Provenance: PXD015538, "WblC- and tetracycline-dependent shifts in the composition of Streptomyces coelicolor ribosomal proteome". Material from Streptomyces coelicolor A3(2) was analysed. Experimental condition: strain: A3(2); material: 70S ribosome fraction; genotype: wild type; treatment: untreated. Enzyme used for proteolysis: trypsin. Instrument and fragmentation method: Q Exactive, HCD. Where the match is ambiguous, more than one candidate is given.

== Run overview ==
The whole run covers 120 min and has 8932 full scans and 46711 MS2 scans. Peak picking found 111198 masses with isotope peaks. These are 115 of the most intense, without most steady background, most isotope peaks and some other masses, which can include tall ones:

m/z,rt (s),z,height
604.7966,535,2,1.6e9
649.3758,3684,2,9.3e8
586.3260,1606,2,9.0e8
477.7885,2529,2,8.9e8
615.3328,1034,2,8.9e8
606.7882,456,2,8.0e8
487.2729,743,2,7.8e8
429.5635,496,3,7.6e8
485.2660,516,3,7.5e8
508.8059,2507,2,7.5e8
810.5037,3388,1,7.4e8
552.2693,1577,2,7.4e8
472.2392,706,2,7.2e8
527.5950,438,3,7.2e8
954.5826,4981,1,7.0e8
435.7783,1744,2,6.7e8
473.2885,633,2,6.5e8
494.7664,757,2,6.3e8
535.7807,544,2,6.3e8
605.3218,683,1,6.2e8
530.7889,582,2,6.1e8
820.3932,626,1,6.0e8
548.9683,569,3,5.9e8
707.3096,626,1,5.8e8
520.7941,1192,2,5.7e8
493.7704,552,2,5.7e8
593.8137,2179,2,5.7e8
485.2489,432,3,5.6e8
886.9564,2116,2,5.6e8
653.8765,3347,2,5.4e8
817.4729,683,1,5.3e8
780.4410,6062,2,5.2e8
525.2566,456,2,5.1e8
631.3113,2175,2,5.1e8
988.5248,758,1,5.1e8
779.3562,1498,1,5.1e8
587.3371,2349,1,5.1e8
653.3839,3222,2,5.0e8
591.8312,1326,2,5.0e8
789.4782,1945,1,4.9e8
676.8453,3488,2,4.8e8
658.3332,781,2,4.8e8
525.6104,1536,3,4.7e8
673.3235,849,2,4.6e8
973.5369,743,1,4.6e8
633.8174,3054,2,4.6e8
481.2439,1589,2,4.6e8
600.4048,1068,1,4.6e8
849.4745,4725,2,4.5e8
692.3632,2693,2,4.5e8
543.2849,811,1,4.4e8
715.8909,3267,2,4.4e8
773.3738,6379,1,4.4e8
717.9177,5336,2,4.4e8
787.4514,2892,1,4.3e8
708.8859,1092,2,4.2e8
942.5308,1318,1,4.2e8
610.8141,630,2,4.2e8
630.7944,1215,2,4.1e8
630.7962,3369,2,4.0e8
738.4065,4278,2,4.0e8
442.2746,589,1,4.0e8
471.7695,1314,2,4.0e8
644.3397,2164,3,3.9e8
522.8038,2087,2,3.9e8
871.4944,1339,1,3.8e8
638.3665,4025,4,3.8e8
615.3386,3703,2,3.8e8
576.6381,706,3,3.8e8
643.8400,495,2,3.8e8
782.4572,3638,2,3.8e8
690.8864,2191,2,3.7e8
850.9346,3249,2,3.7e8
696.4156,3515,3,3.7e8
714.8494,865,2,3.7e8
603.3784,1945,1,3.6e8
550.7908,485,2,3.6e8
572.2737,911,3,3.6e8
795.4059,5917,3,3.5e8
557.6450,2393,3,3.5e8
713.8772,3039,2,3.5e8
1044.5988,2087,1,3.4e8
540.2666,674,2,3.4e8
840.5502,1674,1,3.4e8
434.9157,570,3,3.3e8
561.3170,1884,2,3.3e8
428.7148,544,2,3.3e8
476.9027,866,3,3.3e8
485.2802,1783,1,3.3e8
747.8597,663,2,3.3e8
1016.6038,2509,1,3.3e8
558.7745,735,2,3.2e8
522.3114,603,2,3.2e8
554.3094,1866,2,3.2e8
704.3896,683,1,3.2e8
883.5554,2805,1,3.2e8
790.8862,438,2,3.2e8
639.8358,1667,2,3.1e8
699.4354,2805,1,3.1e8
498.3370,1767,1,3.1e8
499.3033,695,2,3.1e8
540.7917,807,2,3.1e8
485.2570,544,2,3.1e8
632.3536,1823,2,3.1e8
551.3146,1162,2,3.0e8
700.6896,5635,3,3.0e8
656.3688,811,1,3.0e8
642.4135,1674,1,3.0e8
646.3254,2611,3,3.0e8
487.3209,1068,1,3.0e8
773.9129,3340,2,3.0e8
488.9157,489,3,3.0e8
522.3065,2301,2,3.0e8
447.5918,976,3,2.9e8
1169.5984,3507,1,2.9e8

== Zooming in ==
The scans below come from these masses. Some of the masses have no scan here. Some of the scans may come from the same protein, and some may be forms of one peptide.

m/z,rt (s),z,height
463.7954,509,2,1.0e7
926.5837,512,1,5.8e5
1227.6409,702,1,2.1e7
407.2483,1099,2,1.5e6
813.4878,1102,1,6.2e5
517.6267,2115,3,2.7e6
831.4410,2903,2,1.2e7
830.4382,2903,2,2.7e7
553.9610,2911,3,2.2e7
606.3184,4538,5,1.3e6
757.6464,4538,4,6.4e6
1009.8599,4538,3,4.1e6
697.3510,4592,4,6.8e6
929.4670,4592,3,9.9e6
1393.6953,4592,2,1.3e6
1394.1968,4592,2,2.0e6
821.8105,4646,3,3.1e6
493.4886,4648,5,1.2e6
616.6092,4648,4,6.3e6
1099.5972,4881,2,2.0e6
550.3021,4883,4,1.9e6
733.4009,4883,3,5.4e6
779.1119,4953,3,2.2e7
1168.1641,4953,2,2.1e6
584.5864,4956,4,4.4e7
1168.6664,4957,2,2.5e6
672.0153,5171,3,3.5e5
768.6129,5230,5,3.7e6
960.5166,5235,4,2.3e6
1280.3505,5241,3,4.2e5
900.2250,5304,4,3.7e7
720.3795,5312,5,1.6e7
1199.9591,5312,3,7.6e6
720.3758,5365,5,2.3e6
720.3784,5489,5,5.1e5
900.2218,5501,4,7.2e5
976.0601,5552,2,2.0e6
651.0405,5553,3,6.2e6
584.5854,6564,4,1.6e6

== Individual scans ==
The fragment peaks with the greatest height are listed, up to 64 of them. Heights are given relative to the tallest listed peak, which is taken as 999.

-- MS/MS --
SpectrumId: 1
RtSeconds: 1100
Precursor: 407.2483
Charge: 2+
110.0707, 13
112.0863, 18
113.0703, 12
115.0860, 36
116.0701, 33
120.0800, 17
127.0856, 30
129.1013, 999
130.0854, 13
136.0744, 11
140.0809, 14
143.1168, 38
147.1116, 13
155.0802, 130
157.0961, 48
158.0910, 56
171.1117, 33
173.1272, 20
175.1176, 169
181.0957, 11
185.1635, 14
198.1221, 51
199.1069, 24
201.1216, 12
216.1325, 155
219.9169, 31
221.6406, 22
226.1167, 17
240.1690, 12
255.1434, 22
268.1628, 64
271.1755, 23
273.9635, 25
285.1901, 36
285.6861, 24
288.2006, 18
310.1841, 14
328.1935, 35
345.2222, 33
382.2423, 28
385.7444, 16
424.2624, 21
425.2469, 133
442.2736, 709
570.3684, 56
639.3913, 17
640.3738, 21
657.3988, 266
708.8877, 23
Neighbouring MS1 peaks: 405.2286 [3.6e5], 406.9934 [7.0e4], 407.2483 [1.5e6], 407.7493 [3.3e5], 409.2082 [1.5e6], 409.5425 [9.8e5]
Rank 1: [Carbamyl]-ISKPGLR (confidence 90%)
Peak identities: immonium R-17 at 112.0863; internal-PG-28 at 127.0856; a1 at 129.1013; internal-GL-28 at 143.1168; internal-PG at 155.0802; b1 at 157.0961; y1-17 at 158.0910; internal-GL at 171.1117; y1 at 175.1176; a2 at 216.1325; y4(2+) at 221.6406; b2-18 at 226.1167; internal-PGL at 268.1628; y2-17 at 271.1755; y5(2+) at 285.6861; y2 at 288.2006; y3-17 at 328.1935; y3 at 345.2222; y4-18 at 424.2624; y4-17 at 425.2469; y4 at 442.2736; y5 at 570.3684; y6-18 at 639.3913; y6-17 at 640.3738; y6 at 657.3988

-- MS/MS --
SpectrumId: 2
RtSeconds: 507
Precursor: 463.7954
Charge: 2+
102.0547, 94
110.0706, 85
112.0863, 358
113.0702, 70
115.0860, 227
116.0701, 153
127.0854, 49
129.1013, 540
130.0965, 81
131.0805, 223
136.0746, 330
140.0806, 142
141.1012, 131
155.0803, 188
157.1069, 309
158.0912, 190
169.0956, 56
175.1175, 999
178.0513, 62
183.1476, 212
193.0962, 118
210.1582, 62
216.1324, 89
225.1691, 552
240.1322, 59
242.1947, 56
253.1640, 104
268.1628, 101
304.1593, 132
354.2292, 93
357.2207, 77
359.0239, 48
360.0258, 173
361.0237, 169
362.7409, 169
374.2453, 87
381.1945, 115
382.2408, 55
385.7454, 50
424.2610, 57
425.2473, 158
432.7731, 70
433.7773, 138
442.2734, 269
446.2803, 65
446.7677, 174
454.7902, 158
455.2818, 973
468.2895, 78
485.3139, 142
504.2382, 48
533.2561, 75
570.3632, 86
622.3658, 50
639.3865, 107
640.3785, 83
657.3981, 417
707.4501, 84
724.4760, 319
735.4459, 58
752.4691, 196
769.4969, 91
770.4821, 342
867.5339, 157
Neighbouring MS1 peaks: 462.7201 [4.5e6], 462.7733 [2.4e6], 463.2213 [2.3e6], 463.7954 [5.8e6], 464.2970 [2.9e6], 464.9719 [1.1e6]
Compared with scan 1, this peptide measures about 113.09 Da heavier. Shared peaks include that scan's y1, y4, y5 and y6.
Rank 1: RISKPGLR (confidence 99%)
Peak identities: immonium R-17 at 112.0863; internal-PG-28 at 127.0854; internal-PG at 155.0803; y1-18 at 157.1069; y1-17 at 158.0912; y1 at 175.1175; internal-SK at 216.1324; a2 at 242.1947; b2-17 at 253.1640; internal-PGL at 268.1628; b3 at 357.2207; y7(2+) at 385.7454; y4-18 at 424.2610; y4-17 at 425.2473; y4 at 442.2734; p-18(2+) at 454.7902; p-17(2+) at 455.2818; b4-17 at 468.2895; b4 at 485.3139; y5 at 570.3632; b6-17 at 622.3658; b6 at 639.3865; y6-17 at 640.3785; y6 at 657.3981; a7 at 724.4760; b7-17 at 735.4459; b7 at 752.4691; y7 at 770.4821

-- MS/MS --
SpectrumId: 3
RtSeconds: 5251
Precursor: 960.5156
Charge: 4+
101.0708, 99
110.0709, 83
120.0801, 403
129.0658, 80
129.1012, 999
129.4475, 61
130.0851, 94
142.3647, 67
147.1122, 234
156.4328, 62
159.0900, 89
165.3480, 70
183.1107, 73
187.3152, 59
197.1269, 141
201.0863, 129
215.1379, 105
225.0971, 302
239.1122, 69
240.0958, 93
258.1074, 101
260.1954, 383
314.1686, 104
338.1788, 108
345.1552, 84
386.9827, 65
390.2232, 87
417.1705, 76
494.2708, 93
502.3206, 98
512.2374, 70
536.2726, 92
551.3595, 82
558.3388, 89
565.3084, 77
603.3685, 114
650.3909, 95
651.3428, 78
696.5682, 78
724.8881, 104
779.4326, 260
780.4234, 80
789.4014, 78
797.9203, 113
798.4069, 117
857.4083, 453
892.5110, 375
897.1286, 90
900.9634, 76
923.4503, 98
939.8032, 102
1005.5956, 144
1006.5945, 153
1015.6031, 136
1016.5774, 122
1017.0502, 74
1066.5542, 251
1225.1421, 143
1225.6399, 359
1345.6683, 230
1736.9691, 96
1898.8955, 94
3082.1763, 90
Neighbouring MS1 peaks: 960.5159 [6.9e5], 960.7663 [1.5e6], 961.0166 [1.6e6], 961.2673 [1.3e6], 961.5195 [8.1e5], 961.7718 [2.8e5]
Rank 1: IKSHIAEILQQEGFITGWKTEDAEVGKNLTLELK (confidence 90%)
Peak identities: immonium Q at 101.0708; immonium H at 110.0709; immonium F at 120.0801; y1-18 at 129.1012; y1-17 at 130.0851; y1 at 147.1122; immonium W at 159.0900; y2 at 260.1954; internal-IAE at 314.1686; internal-SHI at 338.1788; internal-TGW at 345.1552; b7(2+) at 390.2232; y4 at 502.3206; b10-18(2+) at 558.3388; y5 at 603.3685; b6 at 650.3909; b7 at 779.4326; b14-17(2+) at 789.4014; b14(2+) at 797.9203; b8 at 892.5110; b9 at 1005.5956; b9 iso1 at 1006.5945; y9 at 1015.6031; y19(2+) at 1066.5542; y22(2+) at 1225.1421; y22(2+) iso1 at 1225.6399

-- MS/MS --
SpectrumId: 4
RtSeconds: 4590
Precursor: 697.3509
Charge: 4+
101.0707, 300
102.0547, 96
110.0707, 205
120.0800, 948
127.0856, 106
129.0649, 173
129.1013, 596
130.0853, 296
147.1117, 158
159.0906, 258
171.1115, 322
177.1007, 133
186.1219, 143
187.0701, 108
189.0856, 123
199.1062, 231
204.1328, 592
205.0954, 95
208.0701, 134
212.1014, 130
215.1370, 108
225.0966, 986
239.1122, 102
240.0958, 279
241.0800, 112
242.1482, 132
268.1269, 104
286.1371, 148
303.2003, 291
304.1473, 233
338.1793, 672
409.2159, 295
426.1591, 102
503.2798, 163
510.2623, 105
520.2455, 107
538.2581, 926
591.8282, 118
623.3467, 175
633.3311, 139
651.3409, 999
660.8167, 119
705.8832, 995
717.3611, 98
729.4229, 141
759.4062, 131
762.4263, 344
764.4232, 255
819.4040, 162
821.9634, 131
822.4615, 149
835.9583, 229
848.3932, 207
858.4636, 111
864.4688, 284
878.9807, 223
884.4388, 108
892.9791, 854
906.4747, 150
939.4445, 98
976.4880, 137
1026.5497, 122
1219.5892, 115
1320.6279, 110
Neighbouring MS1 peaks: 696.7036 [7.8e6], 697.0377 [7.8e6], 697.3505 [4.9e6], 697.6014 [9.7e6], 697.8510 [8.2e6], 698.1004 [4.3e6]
Rank 1: SHIAEILQQEGFITGWKTEDAEVGK (confidence 99%)
Peak identities: immonium Q at 101.0707; immonium E at 102.0547; immonium H at 110.0707; immonium F at 120.0800; y1-18 at 129.1013; y1-17 at 130.0853; y1 at 147.1117; immonium W at 159.0906; internal-GF-28 at 177.1007; y2-18 at 186.1219; internal-EG at 187.0701; y2 at 204.1328; internal-GF at 205.0954; internal-IT at 215.1370; b2 at 225.0966; internal-LQ at 242.1482; internal-EVG-18 at 268.1269; internal-EVG at 286.1371; y3 at 303.2003; b3 at 338.1793; b4 at 409.2159; y5 at 503.2798; a5 at 510.2623; b5-18 at 520.2455; b5 at 538.2581; a6 at 623.3467; b6-18 at 633.3311; b6 at 651.3409; y12(2+) at 660.8167; y13(2+) at 717.3611; b7 at 764.4232; y15(2+) at 819.4040; y8 at 848.3932; y17-17(2+) at 939.4445; y9 at 976.4880; y11 at 1219.5892; y12 at 1320.6279

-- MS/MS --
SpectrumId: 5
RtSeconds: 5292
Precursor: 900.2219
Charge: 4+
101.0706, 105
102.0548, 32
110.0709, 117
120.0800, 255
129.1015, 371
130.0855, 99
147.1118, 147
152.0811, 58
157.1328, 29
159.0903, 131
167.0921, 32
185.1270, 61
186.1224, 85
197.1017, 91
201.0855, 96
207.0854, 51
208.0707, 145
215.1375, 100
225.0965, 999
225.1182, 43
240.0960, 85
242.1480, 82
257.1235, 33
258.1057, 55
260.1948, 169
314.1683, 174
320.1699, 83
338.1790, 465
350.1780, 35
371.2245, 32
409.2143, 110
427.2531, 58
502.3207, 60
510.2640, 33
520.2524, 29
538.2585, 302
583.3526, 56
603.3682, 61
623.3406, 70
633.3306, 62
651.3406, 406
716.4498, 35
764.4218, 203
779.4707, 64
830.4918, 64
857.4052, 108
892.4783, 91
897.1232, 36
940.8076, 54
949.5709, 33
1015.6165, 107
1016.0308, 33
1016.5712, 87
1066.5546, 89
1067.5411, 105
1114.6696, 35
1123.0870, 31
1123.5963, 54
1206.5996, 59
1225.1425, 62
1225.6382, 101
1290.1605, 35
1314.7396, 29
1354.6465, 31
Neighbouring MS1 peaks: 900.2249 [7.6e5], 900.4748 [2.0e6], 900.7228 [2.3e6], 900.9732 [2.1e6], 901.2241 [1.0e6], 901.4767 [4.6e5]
Against scan 3, this peptide measures about 241.17 Da lighter. Recurring here: that scan's y1, y2, y4, y5, y9, y19(2+) and y22(2+). Shifted by that mass: that scan's b6 to 409.2143 (b4 here), b7 to 538.2585 (b5 here), b8 to 651.3406 (b6 here), b9 to 764.4218 (b7 here).
Rank 1: SHIAEILQQEGFITGWKTEDAEVGKNLTLELK (confidence 99%)
Peak identities: immonium Q at 101.0706; immonium E at 102.0548; immonium H at 110.0709; immonium F at 120.0800; y1-18 at 129.1015; y1-17 at 130.0855; y1 at 147.1118; internal-IA-28 at 157.1328; immonium W at 159.0903; internal-IA at 185.1270; internal-GK at 186.1224; a2 at 197.1017; internal-AE at 201.0855; b2-18 at 207.0854; internal-IT at 215.1375; b2 at 225.0965; internal-QE-18 at 240.0960; internal-LQ at 242.1480; internal-QQ at 257.1235; internal-QE at 258.1057; y2 at 260.1948; internal-IAE at 314.1683; b3-18 at 320.1699; b3 at 338.1790; y3-18 at 371.2245; b4 at 409.2143; internal-IAEI at 427.2531; y4 at 502.3207; a5 at 510.2640; b5-18 at 520.2524; b5 at 538.2585; y5 at 603.3682; b6-18 at 633.3306; b6 at 651.3406; y6 at 716.4498; b7 at 764.4218; y7 at 830.4918; b8 at 892.4783; y9 at 1015.6165; y18(2+) at 1016.0308; y19(2+) at 1066.5546; y10 at 1114.6696; y20(2+) at 1123.0870; y20(2+) iso1 at 1123.5963; b11 at 1206.5996; y22(2+) at 1225.1425; y22(2+) iso1 at 1225.6382; y12 at 1314.7396

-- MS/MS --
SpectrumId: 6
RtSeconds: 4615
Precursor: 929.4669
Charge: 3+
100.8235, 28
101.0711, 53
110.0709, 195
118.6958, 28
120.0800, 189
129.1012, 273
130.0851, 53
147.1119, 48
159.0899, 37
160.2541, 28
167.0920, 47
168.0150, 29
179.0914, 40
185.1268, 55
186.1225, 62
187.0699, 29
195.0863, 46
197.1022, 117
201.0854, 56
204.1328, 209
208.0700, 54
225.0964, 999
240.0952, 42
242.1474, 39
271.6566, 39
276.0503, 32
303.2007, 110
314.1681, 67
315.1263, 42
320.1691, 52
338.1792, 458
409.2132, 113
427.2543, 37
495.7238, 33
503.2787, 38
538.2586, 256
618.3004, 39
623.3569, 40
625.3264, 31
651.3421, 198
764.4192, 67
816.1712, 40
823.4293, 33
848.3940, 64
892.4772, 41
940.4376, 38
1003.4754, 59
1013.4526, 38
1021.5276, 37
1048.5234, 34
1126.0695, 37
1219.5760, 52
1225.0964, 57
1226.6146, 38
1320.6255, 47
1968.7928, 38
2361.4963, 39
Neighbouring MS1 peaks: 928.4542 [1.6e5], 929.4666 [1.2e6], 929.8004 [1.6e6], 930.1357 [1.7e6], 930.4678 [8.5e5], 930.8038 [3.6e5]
Same neutral mass as scan 4, in a different charge state and at about the same time. Recurring here: that scan's b7, y1, y2, y3, y5, y8, y11 and y12.
Rank 1: SHIAEILQQEGFITGWKTEDAEVGK (confidence 99%)
Peak identities: immonium Q at 101.0711; immonium H at 110.0709; immonium F at 120.0800; y1-18 at 129.1012; y1-17 at 130.0851; y1 at 147.1119; immonium W at 159.0899; internal-IA at 185.1268; y2-18 at 186.1225; internal-EG at 187.0699; a2 at 197.1022; internal-AE at 201.0854; y2 at 204.1328; b2 at 225.0964; internal-LQ at 242.1474; y3 at 303.2007; internal-IAE at 314.1681; internal-QEG at 315.1263; b3-18 at 320.1691; b3 at 338.1792; b4 at 409.2132; internal-IAEI at 427.2543; y5 at 503.2787; b5 at 538.2586; y6 at 618.3004; b6 at 651.3421; b7 at 764.4192; y8 at 848.3940; b8 at 892.4772; y18-17(2+) at 1003.4754; y11 at 1219.5760; y22(2+) at 1225.0964; y12 at 1320.6255

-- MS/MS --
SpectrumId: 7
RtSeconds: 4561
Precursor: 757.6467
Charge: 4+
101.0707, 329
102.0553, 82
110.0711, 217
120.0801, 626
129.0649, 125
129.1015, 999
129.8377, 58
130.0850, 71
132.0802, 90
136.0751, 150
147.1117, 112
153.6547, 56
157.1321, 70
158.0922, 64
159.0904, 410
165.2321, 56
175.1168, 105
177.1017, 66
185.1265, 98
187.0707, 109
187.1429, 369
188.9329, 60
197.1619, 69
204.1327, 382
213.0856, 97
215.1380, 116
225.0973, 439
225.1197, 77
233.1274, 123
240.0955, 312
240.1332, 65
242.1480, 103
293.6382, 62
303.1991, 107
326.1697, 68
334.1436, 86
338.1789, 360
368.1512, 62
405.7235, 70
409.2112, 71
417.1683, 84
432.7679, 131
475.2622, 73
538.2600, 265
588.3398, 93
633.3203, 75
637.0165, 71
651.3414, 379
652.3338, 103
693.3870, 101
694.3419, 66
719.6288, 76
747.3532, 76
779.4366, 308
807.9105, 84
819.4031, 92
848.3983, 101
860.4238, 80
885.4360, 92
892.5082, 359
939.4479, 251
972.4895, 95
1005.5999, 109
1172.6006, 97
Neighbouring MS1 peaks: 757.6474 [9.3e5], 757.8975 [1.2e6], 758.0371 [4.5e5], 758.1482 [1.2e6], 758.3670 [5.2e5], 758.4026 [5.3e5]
Against scan 6, the neutral mass is about 241.18 Da heavier. Shared peaks include that scan's y1, y2, y3 and y8. Moved by the same mass: that scan's b5 to 779.4366 (b7 here), b6 to 892.5082 (b8 here), b7 to 1005.5999 (b9 here).
Rank 1: IKSHIAEILQQEGFITGWKTEDAEVGK (confidence 90%)
Peak identities: immonium Q at 101.0707; immonium E at 102.0553; immonium H at 110.0711; immonium F at 120.0801; y1-18 at 129.1015; y1-17 at 130.0850; y1 at 147.1117; immonium W at 159.0904; y2 at 204.1327; y3 at 303.1991; y9(3+) at 326.1697; internal-SHI at 338.1789; y7 at 747.3532; b7 at 779.4366; y15(2+) at 819.4031; y8 at 848.3983; b8 at 892.5082; y17-17(2+) at 939.4479; b9 at 1005.5999

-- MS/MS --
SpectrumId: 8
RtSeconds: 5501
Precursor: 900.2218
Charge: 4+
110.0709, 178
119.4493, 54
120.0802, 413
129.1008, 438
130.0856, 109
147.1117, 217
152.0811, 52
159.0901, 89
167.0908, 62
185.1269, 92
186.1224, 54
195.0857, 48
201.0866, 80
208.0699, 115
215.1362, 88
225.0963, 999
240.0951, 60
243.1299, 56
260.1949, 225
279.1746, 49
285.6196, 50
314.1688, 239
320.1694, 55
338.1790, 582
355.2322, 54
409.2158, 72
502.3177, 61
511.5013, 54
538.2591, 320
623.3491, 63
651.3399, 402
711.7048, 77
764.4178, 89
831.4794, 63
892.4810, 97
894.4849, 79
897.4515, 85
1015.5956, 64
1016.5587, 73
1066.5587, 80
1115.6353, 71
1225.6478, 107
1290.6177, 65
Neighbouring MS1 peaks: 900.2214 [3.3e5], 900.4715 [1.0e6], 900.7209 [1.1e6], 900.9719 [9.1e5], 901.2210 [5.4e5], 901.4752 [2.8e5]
The same precursor as scan 5, but 3 min later. Recurring here: that scan's b5, b6, b7, b8, y1, y2, y4 and y19(2+).
Rank 1: SHIAEILQQEGFITGWKTEDAEVGKNLTLELK (confidence 90%)
Peak identities: immonium H at 110.0709; immonium F at 120.0802; y1-18 at 129.1008; y1-17 at 130.0856; y1 at 147.1117; immonium W at 159.0901; internal-IA at 185.1269; internal-GK at 186.1224; internal-AE at 201.0866; internal-IT at 215.1362; b2 at 225.0963; internal-EI at 243.1299; y2 at 260.1949; internal-IAE at 314.1688; b3-18 at 320.1694; b3 at 338.1790; internal-ILQ at 355.2322; b4 at 409.2158; y4 at 502.3177; b5 at 538.2591; a6 at 623.3491; b6 at 651.3399; b7 at 764.4178; b8 at 892.4810; y16(2+) at 894.4849; y19(2+) at 1066.5587

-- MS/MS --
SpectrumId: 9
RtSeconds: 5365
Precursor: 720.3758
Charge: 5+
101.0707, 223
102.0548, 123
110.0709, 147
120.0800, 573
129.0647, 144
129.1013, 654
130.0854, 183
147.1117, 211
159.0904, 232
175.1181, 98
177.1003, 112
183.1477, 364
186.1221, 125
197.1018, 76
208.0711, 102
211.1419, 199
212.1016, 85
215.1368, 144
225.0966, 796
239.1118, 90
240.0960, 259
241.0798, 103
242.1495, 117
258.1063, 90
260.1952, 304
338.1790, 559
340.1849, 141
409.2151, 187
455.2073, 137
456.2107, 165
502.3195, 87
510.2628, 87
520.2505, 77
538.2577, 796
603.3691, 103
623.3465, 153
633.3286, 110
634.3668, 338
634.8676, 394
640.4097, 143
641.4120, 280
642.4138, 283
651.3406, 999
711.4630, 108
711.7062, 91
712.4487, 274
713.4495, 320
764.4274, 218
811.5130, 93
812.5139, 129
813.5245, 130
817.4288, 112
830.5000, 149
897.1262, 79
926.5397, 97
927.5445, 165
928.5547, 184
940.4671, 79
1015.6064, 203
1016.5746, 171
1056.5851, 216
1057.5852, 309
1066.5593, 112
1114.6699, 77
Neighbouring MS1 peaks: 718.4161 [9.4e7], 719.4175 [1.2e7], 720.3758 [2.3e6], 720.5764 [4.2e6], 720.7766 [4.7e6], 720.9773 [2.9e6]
The same neutral mass as scan 8, in a different charge state, but 2 min earlier. The peaks in common include scan 8's b4, b5, b6, b7, y1, y2, y4 and y19(2+).
Rank 1: SHIAEILQQEGFITGWKTEDAEVGKNLTLELK (confidence 90%)
Peak identities: immonium Q at 101.0707; immonium E at 102.0548; immonium H at 110.0709; immonium F at 120.0800; y1-18 at 129.1013; y1-17 at 130.0854; y1 at 147.1117; immonium W at 159.0904; internal-GK at 186.1221; a2 at 197.1018; internal-IT at 215.1368; b2 at 225.0966; internal-QE-18 at 240.0960; internal-LQ at 242.1495; internal-QE at 258.1063; y2 at 260.1952; b3 at 338.1790; b4 at 409.2151; y4 at 502.3195; a5 at 510.2628; b5-18 at 520.2505; b5 at 538.2577; y5 at 603.3691; a6 at 623.3465; b6-18 at 633.3286; b6 at 651.3406; b7 at 764.4274; y7 at 830.5000; y9 at 1015.6064; y19(2+) at 1066.5593; y10 at 1114.6699

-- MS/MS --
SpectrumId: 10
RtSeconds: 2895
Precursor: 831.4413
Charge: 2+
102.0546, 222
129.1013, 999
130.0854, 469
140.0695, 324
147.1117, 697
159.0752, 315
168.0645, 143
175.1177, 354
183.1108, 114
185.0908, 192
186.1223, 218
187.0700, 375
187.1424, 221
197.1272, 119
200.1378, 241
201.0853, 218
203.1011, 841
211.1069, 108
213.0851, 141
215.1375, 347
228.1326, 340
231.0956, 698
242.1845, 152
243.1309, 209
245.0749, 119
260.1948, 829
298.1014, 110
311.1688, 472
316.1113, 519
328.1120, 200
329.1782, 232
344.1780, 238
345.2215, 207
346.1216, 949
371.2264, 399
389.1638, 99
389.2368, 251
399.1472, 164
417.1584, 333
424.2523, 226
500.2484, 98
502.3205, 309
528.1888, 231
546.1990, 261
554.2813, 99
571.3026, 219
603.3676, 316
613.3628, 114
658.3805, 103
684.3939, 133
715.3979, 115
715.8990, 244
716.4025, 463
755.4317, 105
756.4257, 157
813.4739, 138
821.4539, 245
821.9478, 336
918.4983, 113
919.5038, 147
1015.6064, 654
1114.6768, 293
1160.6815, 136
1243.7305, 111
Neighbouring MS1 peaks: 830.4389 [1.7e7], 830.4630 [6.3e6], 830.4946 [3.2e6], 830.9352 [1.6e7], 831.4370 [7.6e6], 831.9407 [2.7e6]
Rank 1: TEDAEVGKNLTLELK with an M+2 precursor (confidence 99%)
Peak identities: immonium E at 102.0546; y1-18 at 129.1013; y1-17 at 130.0854; y1 at 147.1117; internal-DA-28 at 159.0752; internal-GK at 186.1223; internal-DA at 187.0700; internal-LT-28 at 187.1424; internal-LT-18 at 197.1272; internal-NL-28 at 200.1378; internal-AE at 201.0853; a2 at 203.1011; b2-18 at 213.0851; internal-LT at 215.1375; internal-NL at 228.1326; b2 at 231.0956; y2-18 at 242.1845; internal-LE at 243.1309; internal-ED at 245.0749; y2 at 260.1948; internal-EDA-18 at 298.1014; internal-NLT-18 at 311.1688; internal-EDA at 316.1113; b3-18 at 328.1120; internal-NLT at 329.1782; internal-TLE at 344.1780; b3 at 346.1216; y3-18 at 371.2264; a4 at 389.1638; y3 at 389.2368; b4-18 at 399.1472; b4 at 417.1584; y4 at 502.3205; b5-18 at 528.1888; b5 at 546.1990; y5 at 603.3676; y11-18(2+) at 613.3628; y13(2+) at 715.3979; y13(2+) iso1 at 715.8990; y13(2+) iso2 at 716.4025; y9 at 1015.6064; y10 at 1114.6768

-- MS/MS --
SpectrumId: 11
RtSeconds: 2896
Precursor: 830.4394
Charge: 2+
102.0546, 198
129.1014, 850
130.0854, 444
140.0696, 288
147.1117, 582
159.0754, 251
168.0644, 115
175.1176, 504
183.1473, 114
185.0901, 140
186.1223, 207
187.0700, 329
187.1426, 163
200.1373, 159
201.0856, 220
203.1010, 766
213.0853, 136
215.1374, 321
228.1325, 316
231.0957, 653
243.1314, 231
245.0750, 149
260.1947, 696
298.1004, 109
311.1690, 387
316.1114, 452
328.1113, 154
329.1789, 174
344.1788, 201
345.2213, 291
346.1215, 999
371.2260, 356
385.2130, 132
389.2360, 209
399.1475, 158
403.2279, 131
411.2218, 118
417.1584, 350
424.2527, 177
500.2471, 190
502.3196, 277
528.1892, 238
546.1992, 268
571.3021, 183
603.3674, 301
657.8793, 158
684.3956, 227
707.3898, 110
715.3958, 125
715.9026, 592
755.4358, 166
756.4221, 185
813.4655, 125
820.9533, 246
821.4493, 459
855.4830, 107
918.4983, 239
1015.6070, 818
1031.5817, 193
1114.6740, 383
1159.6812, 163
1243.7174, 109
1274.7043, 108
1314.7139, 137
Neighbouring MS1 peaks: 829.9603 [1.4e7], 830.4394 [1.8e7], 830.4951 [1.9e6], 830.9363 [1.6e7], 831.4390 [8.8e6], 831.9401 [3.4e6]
Against scan 9, the neutral mass is about 1937.98 Da lighter. The peaks in common include that scan's y1, y2, y4, y5, y9 and y10.
Rank 1: TEDAEVGKNLTLELK (confidence 99%)
Peak identities: immonium E at 102.0546; y1-18 at 129.1014; y1-17 at 130.0854; y1 at 147.1117; internal-DA-28 at 159.0754; internal-GK at 186.1223; internal-DA at 187.0700; internal-LT-28 at 187.1426; internal-NL-28 at 200.1373; internal-AE at 201.0856; a2 at 203.1010; b2-18 at 213.0853; internal-LT at 215.1374; internal-NL at 228.1325; b2 at 231.0957; internal-LE at 243.1314; internal-ED at 245.0750; y2 at 260.1947; internal-EDA-18 at 298.1004; internal-NLT-18 at 311.1690; internal-EDA at 316.1114; b3-18 at 328.1113; internal-NLT at 329.1789; internal-TLE at 344.1788; b3 at 346.1215; y3-18 at 371.2260; y3 at 389.2360; b4-18 at 399.1475; b4 at 417.1584; y4 at 502.3196; b5-18 at 528.1892; b5 at 546.1992; y5 at 603.3674; y12(2+) at 657.8793; y13(2+) at 715.3958; y7-17 at 813.4655; y9 at 1015.6070; y10 at 1114.6740; y11 at 1243.7174
Probable second peptide in the scan: IDRDKLYAPLEAVR [z=2] - y1 at 175.1176; y3 at 345.2213; y6 at 684.3956; y7 at 755.4358; y8 at 918.4983; y9 at 1031.5817; y10 at 1159.6812; y11 at 1274.7043

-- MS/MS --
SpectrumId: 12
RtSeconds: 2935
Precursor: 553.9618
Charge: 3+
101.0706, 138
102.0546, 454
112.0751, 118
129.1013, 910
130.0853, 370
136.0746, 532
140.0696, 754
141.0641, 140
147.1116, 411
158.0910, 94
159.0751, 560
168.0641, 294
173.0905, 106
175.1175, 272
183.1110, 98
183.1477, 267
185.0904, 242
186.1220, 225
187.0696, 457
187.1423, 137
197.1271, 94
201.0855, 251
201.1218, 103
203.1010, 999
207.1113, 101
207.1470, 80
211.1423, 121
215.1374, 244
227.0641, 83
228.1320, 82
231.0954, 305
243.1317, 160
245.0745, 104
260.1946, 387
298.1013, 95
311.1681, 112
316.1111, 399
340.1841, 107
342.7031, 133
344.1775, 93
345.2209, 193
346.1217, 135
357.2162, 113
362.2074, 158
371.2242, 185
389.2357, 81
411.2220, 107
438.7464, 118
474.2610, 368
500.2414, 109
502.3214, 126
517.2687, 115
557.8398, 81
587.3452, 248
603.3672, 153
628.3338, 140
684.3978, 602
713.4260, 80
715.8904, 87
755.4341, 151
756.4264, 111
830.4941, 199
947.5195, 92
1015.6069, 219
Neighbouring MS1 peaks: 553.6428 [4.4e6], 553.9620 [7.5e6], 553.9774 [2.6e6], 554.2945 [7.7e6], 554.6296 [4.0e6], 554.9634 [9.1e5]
The same neutral mass as scan 11, at another charge. Shared peaks include that scan's b2, b3, y1, y2, y3, y4, y5 and y9.
Rank 1: TEDAEVGKNLTLELK (confidence 99%)
Peak identities: immonium E at 102.0546; y1-18 at 129.1013; y1-17 at 130.0853; y1 at 147.1116; a2 at 203.1010; b2 at 231.0954; y2 at 260.1946; internal-EDA-18 at 298.1013; internal-EDA at 316.1111; internal-TLE at 344.1775; b3 at 346.1217; y3-18 at 371.2242; y3 at 389.2357; y4 at 502.3214; y10(2+) at 557.8398; y5 at 603.3672; y7 at 830.4941; y9 at 1015.6069
Probable second peptide in the scan: IDRDKLYAPLEAVR [z=3] - y1 at 175.1175; y3 at 345.2209; y4 at 474.2610; b4 at 500.2414; y5 at 587.3452; b5 at 628.3338; y6 at 684.3978; y7 at 755.4341

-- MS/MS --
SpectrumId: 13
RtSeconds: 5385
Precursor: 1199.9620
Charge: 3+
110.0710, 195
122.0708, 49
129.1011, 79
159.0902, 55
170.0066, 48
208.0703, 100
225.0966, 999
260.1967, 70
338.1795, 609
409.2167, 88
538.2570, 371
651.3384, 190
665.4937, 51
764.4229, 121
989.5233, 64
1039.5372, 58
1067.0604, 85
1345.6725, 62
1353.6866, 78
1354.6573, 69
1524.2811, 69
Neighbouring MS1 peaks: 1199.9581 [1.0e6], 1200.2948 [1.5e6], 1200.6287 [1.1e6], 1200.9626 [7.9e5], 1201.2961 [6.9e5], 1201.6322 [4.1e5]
The same neutral mass as scan 5, at another charge, but 2 min later. Shared peaks include that scan's b2, b3, b4, b5, b6, b7 and y2.
Rank 1: SHIAEILQQEGFITGWKTEDAEVGKNLTLELK (confidence 90%)
Peak identities: immonium H at 110.0710; y1-18 at 129.1011; immonium W at 159.0902; b2 at 225.0966; y2 at 260.1967; b3 at 338.1795; b4 at 409.2167; b5 at 538.2570; b6 at 651.3384; b7 at 764.4229

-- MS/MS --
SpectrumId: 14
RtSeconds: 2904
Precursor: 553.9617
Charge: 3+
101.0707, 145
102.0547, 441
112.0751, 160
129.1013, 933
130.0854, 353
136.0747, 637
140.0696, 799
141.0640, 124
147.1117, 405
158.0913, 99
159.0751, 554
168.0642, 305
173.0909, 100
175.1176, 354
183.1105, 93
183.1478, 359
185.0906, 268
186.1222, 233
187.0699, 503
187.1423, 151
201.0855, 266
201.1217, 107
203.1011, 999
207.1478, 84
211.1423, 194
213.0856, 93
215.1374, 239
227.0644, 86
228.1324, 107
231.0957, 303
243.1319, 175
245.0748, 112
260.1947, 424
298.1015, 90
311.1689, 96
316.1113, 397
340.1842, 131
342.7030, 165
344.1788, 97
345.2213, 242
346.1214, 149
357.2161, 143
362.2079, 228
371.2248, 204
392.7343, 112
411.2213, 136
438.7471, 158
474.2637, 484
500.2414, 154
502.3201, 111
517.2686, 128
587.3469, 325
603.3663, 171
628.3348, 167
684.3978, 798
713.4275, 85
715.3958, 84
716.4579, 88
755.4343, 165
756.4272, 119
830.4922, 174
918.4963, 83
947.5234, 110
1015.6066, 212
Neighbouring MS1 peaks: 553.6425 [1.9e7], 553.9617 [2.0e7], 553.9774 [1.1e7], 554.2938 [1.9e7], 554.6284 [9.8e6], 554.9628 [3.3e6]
Same precursor as scan 12. The peaks in common include scan 12's b2, b3, y1, y2, y4, y5, y7 and y9.
Rank 1: TEDAEVGKNLTLELK (confidence 99%)
Peak identities: immonium E at 102.0547; y1-18 at 129.1013; y1-17 at 130.0854; y1 at 147.1117; a2 at 203.1011; b2-18 at 213.0856; b2 at 231.0957; y2 at 260.1947; internal-EDA-18 at 298.1015; internal-EDA at 316.1113; internal-TLE at 344.1788; b3 at 346.1214; y3-18 at 371.2248; y4 at 502.3201; y5 at 603.3663; y13(2+) at 715.3958; y7 at 830.4922; y9 at 1015.6066
Probable second peptide in the scan: IDRDKLYAPLEAVR [z=3] - y1 at 175.1176; y3 at 345.2213; y4 at 474.2637; b4 at 500.2414; y5 at 587.3469; b5 at 628.3348; y6 at 684.3978; y7 at 755.4343; y8 at 918.4963

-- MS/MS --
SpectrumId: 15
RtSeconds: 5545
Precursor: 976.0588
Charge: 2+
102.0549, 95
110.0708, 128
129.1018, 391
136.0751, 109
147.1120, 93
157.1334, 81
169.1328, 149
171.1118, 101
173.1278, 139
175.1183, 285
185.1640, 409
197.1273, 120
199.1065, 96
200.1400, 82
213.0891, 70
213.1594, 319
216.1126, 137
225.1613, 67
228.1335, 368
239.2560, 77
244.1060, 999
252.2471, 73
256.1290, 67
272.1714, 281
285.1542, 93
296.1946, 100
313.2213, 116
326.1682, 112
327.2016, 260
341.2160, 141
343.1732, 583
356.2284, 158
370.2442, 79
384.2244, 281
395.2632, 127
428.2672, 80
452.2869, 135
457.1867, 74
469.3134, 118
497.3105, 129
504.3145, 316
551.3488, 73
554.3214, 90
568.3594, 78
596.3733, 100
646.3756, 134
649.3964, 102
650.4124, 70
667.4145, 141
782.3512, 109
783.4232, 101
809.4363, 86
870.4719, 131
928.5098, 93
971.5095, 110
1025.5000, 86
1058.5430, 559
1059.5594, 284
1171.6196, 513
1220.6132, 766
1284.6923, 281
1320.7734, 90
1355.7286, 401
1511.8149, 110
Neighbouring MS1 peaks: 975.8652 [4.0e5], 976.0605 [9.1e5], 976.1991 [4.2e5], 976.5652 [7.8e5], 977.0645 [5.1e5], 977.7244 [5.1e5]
Rank 1: VLGGLGVAIISTSHGLLTDK (confidence 99%)
Peak identities: immonium H at 110.0708; y1-18 at 129.1018; y1 at 147.1120; a2 at 185.1640; b2 at 213.1594; internal-LGG at 228.1335; internal-GGLG at 285.1542; b4 at 327.2016; internal-LGGL at 341.2160; a6 at 469.3134; b6 at 497.3105; b7 at 596.3733; y6 at 646.3756; b8-18 at 649.3964; b8 at 667.4145; y7 at 783.4232; y8 at 870.4719; y9 at 971.5095; y10 at 1058.5430; y11 at 1171.6196; y12 at 1284.6923; y13 at 1355.7286; y15 at 1511.8149

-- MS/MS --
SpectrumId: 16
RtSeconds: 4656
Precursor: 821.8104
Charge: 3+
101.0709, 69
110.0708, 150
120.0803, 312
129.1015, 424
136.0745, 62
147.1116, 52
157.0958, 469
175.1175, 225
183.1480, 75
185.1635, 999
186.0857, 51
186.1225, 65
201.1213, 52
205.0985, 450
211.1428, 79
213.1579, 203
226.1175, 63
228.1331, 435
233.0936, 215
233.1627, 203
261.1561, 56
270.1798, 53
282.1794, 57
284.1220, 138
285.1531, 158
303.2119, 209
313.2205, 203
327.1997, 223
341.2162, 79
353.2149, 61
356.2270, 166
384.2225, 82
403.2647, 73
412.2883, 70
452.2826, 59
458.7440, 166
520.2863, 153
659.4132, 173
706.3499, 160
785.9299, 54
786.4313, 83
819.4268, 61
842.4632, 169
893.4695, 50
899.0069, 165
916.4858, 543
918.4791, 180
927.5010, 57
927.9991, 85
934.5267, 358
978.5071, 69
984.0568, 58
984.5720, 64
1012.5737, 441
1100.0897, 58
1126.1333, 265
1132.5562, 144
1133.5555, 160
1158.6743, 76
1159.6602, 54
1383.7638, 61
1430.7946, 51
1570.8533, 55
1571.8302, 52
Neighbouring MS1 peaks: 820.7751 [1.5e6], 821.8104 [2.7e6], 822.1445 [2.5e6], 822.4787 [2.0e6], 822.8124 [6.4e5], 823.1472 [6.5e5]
Compared with scan 15, this peptide measures about 512.31 Da heavier. Recurring here: scan 15's b2, b4 and y1. Shifted by that mass: that scan's y6 to 1158.6743 (y11 here), y10 to 1570.8533 (y15 here).
Rank 1: VLGGLGVAIISTSHGLLTDKQAGKK (confidence 99%)
Peak identities: immonium Q at 101.0709; immonium H at 110.0708; y1-18 at 129.1015; y1 at 147.1116; a2 at 185.1635; b2 at 213.1579; internal-LGG at 228.1331; b3 at 270.1798; internal-GGLG at 285.1531; b4 at 327.1997; internal-LGGL at 341.2162; y4 at 403.2647; y6 at 659.4132; y15(2+) at 785.9299; y15(2+) iso1 at 786.4313; y16(2+) at 842.4632; y17(2+) at 899.0069; y18(2+) at 934.5267; y19(2+) at 984.0568; y20(2+) at 1012.5737; y23(2+) at 1126.1333; y11 at 1158.6743; y15 at 1570.8533

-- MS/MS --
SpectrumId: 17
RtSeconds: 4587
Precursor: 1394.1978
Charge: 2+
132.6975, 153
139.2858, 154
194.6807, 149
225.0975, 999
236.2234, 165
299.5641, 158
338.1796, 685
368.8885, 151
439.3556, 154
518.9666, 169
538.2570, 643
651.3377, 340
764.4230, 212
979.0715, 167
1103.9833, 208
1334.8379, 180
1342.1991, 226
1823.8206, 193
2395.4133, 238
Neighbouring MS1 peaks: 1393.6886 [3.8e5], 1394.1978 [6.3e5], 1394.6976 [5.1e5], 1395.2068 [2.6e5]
Rank 1: SHIAEILQQEGFITGWKTEDAEVGK with an M+1 precursor (confidence 60%)
Peak identities: b2 at 225.0975; b3 at 338.1796; b5 at 538.2570; b6 at 651.3377; b7 at 764.4230

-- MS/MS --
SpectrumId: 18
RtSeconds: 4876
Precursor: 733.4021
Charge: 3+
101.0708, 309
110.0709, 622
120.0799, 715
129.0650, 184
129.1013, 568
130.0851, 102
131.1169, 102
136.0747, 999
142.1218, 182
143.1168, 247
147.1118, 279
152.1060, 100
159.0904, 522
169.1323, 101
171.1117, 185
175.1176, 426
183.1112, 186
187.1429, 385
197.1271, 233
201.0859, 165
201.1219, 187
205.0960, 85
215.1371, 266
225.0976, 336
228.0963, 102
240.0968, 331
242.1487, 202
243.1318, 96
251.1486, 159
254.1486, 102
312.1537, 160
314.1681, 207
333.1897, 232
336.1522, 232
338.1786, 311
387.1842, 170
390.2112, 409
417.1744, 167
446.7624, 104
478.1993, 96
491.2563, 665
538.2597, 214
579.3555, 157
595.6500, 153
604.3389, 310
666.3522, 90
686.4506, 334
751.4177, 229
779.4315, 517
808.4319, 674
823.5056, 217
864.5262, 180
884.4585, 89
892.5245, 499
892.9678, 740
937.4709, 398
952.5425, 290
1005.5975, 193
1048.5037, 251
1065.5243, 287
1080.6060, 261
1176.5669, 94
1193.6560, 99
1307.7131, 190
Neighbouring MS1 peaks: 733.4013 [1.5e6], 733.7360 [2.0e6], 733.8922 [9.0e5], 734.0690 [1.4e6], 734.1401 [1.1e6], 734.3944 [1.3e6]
Relative to scan 7, this peptide measures about 829.37 Da lighter. Shared peaks include that scan's b7, b8, b9 and y1.
Rank 1: IKSHIAEILQQEGFITGWK (confidence 99%)
Peak identities: immonium Q at 101.0708; immonium H at 110.0709; immonium F at 120.0799; y1-18 at 129.1013; y1-17 at 130.0851; y1 at 147.1118; immonium W at 159.0904; internal-IT-28 at 187.1429; internal-IT-18 at 197.1271; internal-AE at 201.0859; internal-GF at 205.0960; internal-IT at 215.1371; internal-SH at 225.0976; internal-LQ at 242.1487; internal-EI at 243.1318; internal-HI at 251.1486; internal-IAE at 314.1681; y2 at 333.1897; internal-SHI at 338.1786; y3 at 390.2112; b8(2+) at 446.7624; y4 at 491.2563; b5 at 579.3555; y5 at 604.3389; y6 at 751.4177; b7 at 779.4315; y7 at 808.4319; a8 at 864.5262; b8 at 892.5245; y8 at 937.4709; b9 at 1005.5975; y9-17 at 1048.5037; y9 at 1065.5243; y10-17 at 1176.5669

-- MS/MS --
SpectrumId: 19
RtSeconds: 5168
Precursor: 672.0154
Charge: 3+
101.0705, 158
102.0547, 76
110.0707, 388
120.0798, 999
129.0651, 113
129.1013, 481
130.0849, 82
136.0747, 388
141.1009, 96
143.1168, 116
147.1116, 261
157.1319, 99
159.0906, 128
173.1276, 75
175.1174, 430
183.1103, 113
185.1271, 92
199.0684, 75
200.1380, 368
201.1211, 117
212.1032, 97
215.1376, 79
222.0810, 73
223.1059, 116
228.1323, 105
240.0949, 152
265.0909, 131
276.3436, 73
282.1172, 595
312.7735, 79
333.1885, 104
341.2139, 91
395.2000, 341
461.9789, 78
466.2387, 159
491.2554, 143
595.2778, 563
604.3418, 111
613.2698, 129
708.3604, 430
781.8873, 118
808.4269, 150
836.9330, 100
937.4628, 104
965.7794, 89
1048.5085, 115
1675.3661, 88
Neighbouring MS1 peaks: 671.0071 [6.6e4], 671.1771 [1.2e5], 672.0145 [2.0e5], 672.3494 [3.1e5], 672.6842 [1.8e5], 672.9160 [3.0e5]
Against scan 18, the neutral mass is about 184.16 Da lighter. Shared peaks include that scan's y1, y2, y4, y5, y7 and y8. Moved by the same mass: scan 18's b5 to 395.2000 (b3 here), b7 to 595.2778 (b5 here), b8 to 708.3604 (b6 here).
Rank 1: [Carbamidomethyl]-SHIAEILQQEGFITGWK (confidence 60%); alternatively SH[Carbamidomethyl]IAEILQQEGFITGWK (confidence 15%)
Same sequence; the site is what is uncertain.
Peak identities for the first candidate: immonium Q at 101.0705; immonium E at 102.0547; immonium H at 110.0707; immonium F at 120.0798; y1-18 at 129.1013; y1-17 at 130.0849; y1 at 147.1116; internal-IA-28 at 157.1319; immonium W at 159.0906; internal-IA at 185.1271; internal-IT at 215.1376; b2 at 282.1172; y2 at 333.1885; b3 at 395.2000; b4 at 466.2387; y4 at 491.2554; b5 at 595.2778; y5 at 604.3418; b6 at 708.3604; y7 at 808.4269; y8 at 937.4628; y9-17 at 1048.5085

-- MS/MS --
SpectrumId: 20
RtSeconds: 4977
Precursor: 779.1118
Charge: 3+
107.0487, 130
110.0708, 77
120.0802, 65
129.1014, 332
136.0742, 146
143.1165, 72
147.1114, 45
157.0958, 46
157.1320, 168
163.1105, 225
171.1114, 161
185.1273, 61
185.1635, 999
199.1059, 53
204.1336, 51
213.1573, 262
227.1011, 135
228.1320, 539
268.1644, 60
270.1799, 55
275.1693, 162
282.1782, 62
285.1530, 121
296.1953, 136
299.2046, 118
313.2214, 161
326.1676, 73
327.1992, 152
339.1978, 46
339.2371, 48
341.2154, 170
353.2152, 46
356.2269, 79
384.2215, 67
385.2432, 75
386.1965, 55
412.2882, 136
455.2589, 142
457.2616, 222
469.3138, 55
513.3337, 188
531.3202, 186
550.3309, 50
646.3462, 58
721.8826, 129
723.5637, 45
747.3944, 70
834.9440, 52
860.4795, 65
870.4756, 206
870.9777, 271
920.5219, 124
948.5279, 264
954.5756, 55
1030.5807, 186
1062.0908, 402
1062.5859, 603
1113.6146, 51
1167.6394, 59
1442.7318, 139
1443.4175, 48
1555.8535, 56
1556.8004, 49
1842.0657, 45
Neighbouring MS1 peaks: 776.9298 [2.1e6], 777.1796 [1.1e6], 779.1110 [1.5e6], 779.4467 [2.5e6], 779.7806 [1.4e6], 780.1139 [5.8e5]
Against scan 16, this peptide measures about 128.10 Da lighter. Shared peaks include scan 16's b2, b3, b4 and y1. Moved by the same mass, divided by the ion's charge: that scan's y4 to 275.1693 (y3 here), y6 to 531.3202 (y5 here), y11 to 1030.5807 (y10 here), y15 to 1442.7318 (y14 here), y15(2+) to 721.8826 (y14(2+) here).
Rank 1: VLGGLGVAIISTSHGLLTDKQAGK (confidence 99%)
Peak identities: immonium H at 110.0708; y1-18 at 129.1014; y1 at 147.1114; a2 at 185.1635; y2 at 204.1336; b2 at 213.1573; internal-LGG at 228.1320; b3 at 270.1799; y3 at 275.1693; internal-GGLG at 285.1530; a4 at 299.2046; b4 at 327.1992; internal-LGGL at 341.2154; internal-AIIS at 385.2432; y4-17 at 386.1965; y5 at 531.3202; y6 at 646.3462; y14(2+) at 721.8826; y7 at 747.3944; y8 at 860.4795; y17(2+) at 870.4756; y17(2+) iso1 at 870.9777; y19(2+) at 948.5279; y10 at 1030.5807; y22(2+) at 1062.0908; y22(2+) iso1 at 1062.5859; y11 at 1167.6394; y14 at 1442.7318; y15 at 1555.8535

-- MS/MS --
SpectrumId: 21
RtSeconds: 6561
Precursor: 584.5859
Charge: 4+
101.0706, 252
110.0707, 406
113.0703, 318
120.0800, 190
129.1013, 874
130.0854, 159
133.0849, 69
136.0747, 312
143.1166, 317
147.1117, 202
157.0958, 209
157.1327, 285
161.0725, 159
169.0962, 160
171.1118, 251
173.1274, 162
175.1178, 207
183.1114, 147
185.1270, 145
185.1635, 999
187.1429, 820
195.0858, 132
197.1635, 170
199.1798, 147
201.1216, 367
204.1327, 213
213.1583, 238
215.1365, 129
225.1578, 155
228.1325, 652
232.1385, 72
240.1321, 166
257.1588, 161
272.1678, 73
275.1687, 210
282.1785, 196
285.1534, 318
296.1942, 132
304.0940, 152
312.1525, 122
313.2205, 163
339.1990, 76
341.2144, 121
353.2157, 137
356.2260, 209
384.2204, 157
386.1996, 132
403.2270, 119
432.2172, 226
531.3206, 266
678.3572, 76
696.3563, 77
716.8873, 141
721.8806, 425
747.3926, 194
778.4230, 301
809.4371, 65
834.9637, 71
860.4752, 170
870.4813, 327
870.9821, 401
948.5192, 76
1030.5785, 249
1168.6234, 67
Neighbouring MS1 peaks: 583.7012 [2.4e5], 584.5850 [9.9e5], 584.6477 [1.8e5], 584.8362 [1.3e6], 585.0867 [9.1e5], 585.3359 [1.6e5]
Same neutral mass as scan 20, at another charge, but 26 min later. The peaks in common include that scan's y3, y5, y7, y8, y10, y14(2+), y17(2+) and y19(2+).
Rank 1: VLGGLGVAIISTSHGLLTDKQAGK (confidence 99%)
Peak identities: immonium Q at 101.0706; immonium H at 110.0707; y1-18 at 129.1013; y1-17 at 130.0854; y1 at 147.1117; a2 at 185.1635; y2 at 204.1327; b2 at 213.1583; internal-LGG at 228.1325; y3-18 at 257.1588; y3 at 275.1687; internal-GGLG at 285.1534; internal-LGGL at 341.2144; y4-17 at 386.1996; y4 at 403.2270; y5 at 531.3206; y13(2+) at 678.3572; y14(2+) at 721.8806; y7 at 747.3926; y15(2+) at 778.4230; y16(2+) at 834.9637; y8 at 860.4752; y17(2+) at 870.4813; y17(2+) iso1 at 870.9821; y19(2+) at 948.5192; y10 at 1030.5785

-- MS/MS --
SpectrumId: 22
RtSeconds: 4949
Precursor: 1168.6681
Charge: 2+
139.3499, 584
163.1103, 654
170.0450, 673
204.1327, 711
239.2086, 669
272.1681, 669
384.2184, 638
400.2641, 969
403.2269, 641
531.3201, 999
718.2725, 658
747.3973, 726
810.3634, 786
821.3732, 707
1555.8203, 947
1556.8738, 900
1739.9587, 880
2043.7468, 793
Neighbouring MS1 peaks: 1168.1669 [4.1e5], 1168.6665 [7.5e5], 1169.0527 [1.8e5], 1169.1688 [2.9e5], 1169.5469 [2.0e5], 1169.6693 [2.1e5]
Rank 1: VLGGLGVAIISTSHGLLTDKQAGK with an M+1 precursor (confidence 90%)
Peak identities: y2 at 204.1327; y4 at 403.2269; y5 at 531.3201; y7 at 747.3973; y15 at 1555.8203; y17 at 1739.9587

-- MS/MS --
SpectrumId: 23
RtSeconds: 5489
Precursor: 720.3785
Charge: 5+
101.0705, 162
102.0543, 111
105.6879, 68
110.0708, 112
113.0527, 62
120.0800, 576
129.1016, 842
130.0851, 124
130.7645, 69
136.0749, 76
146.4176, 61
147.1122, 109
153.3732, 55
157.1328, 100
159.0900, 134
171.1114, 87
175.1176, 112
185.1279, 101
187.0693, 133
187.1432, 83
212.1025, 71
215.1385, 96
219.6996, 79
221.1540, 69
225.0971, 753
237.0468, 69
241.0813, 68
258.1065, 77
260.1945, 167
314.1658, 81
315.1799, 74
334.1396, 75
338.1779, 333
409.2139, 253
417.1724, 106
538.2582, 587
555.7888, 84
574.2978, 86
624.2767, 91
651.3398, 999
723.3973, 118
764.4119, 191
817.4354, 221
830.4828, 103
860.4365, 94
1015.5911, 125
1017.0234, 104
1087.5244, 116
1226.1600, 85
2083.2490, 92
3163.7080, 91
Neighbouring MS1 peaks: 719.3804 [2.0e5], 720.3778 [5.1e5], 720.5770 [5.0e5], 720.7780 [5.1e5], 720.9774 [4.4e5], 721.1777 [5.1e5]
Same neutral mass as scan 8, at another charge and at about the same time. Shared peaks include that scan's b2, b3, b4, b5, b6, b7, y1 and y2.
Rank 1: SHIAEILQQEGFITGWKTEDAEVGKNLTLELK (confidence 90%)
Peak identities: immonium Q at 101.0705; immonium E at 102.0543; immonium H at 110.0708; b2(2+) at 113.0527; immonium F at 120.0800; y1-18 at 129.1016; y1-17 at 130.0851; y1 at 147.1122; internal-IA-28 at 157.1328; immonium W at 159.0900; internal-IA at 185.1279; internal-EG at 187.0693; internal-IT-28 at 187.1432; internal-IT at 215.1385; b2 at 225.0971; internal-QE at 258.1065; y2 at 260.1945; internal-IAE at 314.1658; internal-WK at 315.1799; internal-EGF at 334.1396; b3 at 338.1779; b4 at 409.2139; b5 at 538.2582; b6 at 651.3398; b7 at 764.4119; y7 at 830.4828; y9 at 1015.5911

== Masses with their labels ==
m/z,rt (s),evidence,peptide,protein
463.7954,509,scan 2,RISKPGLR,rpsH
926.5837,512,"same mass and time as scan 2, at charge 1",RISKPGLR,rpsH
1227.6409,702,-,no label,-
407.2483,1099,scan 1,[Carbamyl]-ISKPGLR,rpsH
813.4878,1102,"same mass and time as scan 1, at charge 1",[Carbamyl]-ISKPGLR,rpsH
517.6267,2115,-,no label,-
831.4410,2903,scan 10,TEDAEVGKNLTLELK with an M+2 precursor,rpsH
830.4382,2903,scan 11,TEDAEVGKNLTLELK,rpsH
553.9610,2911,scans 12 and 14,TEDAEVGKNLTLELK,rpsH
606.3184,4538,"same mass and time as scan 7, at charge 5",IKSHIAEILQQEGFITGWKTEDAEVGK,rpsH
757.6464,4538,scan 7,IKSHIAEILQQEGFITGWKTEDAEVGK,rpsH
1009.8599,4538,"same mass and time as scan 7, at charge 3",IKSHIAEILQQEGFITGWKTEDAEVGK,rpsH
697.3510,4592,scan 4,SHIAEILQQEGFITGWKTEDAEVGK,rpsH
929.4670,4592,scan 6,SHIAEILQQEGFITGWKTEDAEVGK,rpsH
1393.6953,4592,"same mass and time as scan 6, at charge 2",SHIAEILQQEGFITGWKTEDAEVGK,rpsH
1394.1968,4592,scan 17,SHIAEILQQEGFITGWKTEDAEVGK with an M+1 precursor (uncertain),"rpsH, if the peptide is right"
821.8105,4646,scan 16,VLGGLGVAIISTSHGLLTDKQAGKK,rpsH
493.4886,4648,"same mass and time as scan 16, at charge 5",VLGGLGVAIISTSHGLLTDKQAGKK,rpsH
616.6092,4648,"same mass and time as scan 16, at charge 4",VLGGLGVAIISTSHGLLTDKQAGKK,rpsH
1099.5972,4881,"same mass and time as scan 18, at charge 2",IKSHIAEILQQEGFITGWK,rpsH
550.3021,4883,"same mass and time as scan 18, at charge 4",IKSHIAEILQQEGFITGWK,rpsH
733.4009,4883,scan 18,IKSHIAEILQQEGFITGWK,rpsH
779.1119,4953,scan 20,VLGGLGVAIISTSHGLLTDKQAGK,rpsH
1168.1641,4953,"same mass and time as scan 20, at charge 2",VLGGLGVAIISTSHGLLTDKQAGK,rpsH
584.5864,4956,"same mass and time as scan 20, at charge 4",VLGGLGVAIISTSHGLLTDKQAGK,rpsH
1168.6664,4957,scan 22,VLGGLGVAIISTSHGLLTDKQAGK with an M+1 precursor,rpsH
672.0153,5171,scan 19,[Carbamidomethyl]-SHIAEILQQEGFITGWK (uncertain),"rpsH, if the peptide is right"
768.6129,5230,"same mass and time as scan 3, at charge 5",IKSHIAEILQQEGFITGWKTEDAEVGKNLTLELK,rpsH
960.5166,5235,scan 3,IKSHIAEILQQEGFITGWKTEDAEVGKNLTLELK,rpsH
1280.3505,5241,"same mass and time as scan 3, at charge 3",IKSHIAEILQQEGFITGWKTEDAEVGKNLTLELK,rpsH
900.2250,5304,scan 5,SHIAEILQQEGFITGWKTEDAEVGKNLTLELK,rpsH
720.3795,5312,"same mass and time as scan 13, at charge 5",SHIAEILQQEGFITGWKTEDAEVGKNLTLELK,rpsH
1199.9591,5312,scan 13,SHIAEILQQEGFITGWKTEDAEVGKNLTLELK,rpsH
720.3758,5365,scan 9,SHIAEILQQEGFITGWKTEDAEVGKNLTLELK,rpsH
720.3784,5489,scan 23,SHIAEILQQEGFITGWKTEDAEVGKNLTLELK,rpsH
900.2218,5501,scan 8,SHIAEILQQEGFITGWKTEDAEVGKNLTLELK,rpsH
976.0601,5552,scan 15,VLGGLGVAIISTSHGLLTDK,rpsH
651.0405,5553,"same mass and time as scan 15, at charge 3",VLGGLGVAIISTSHGLLTDK,rpsH
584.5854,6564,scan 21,VLGGLGVAIISTSHGLLTDKQAGK,rpsH

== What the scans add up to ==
- Scans 1, 2, 3, 4, 5, 6, 7, 8, 9, 10, 11, 12, 13, 14, 15, 16, 18, 20, 21, 22 and 23: 11 peptides of Small ribosomal subunit protein uS8 (rpsH, P49399). These scans cover residues 32-65, 79-86 and 97-121 of its 132 residues. Scans 17 and 19 may belong here too.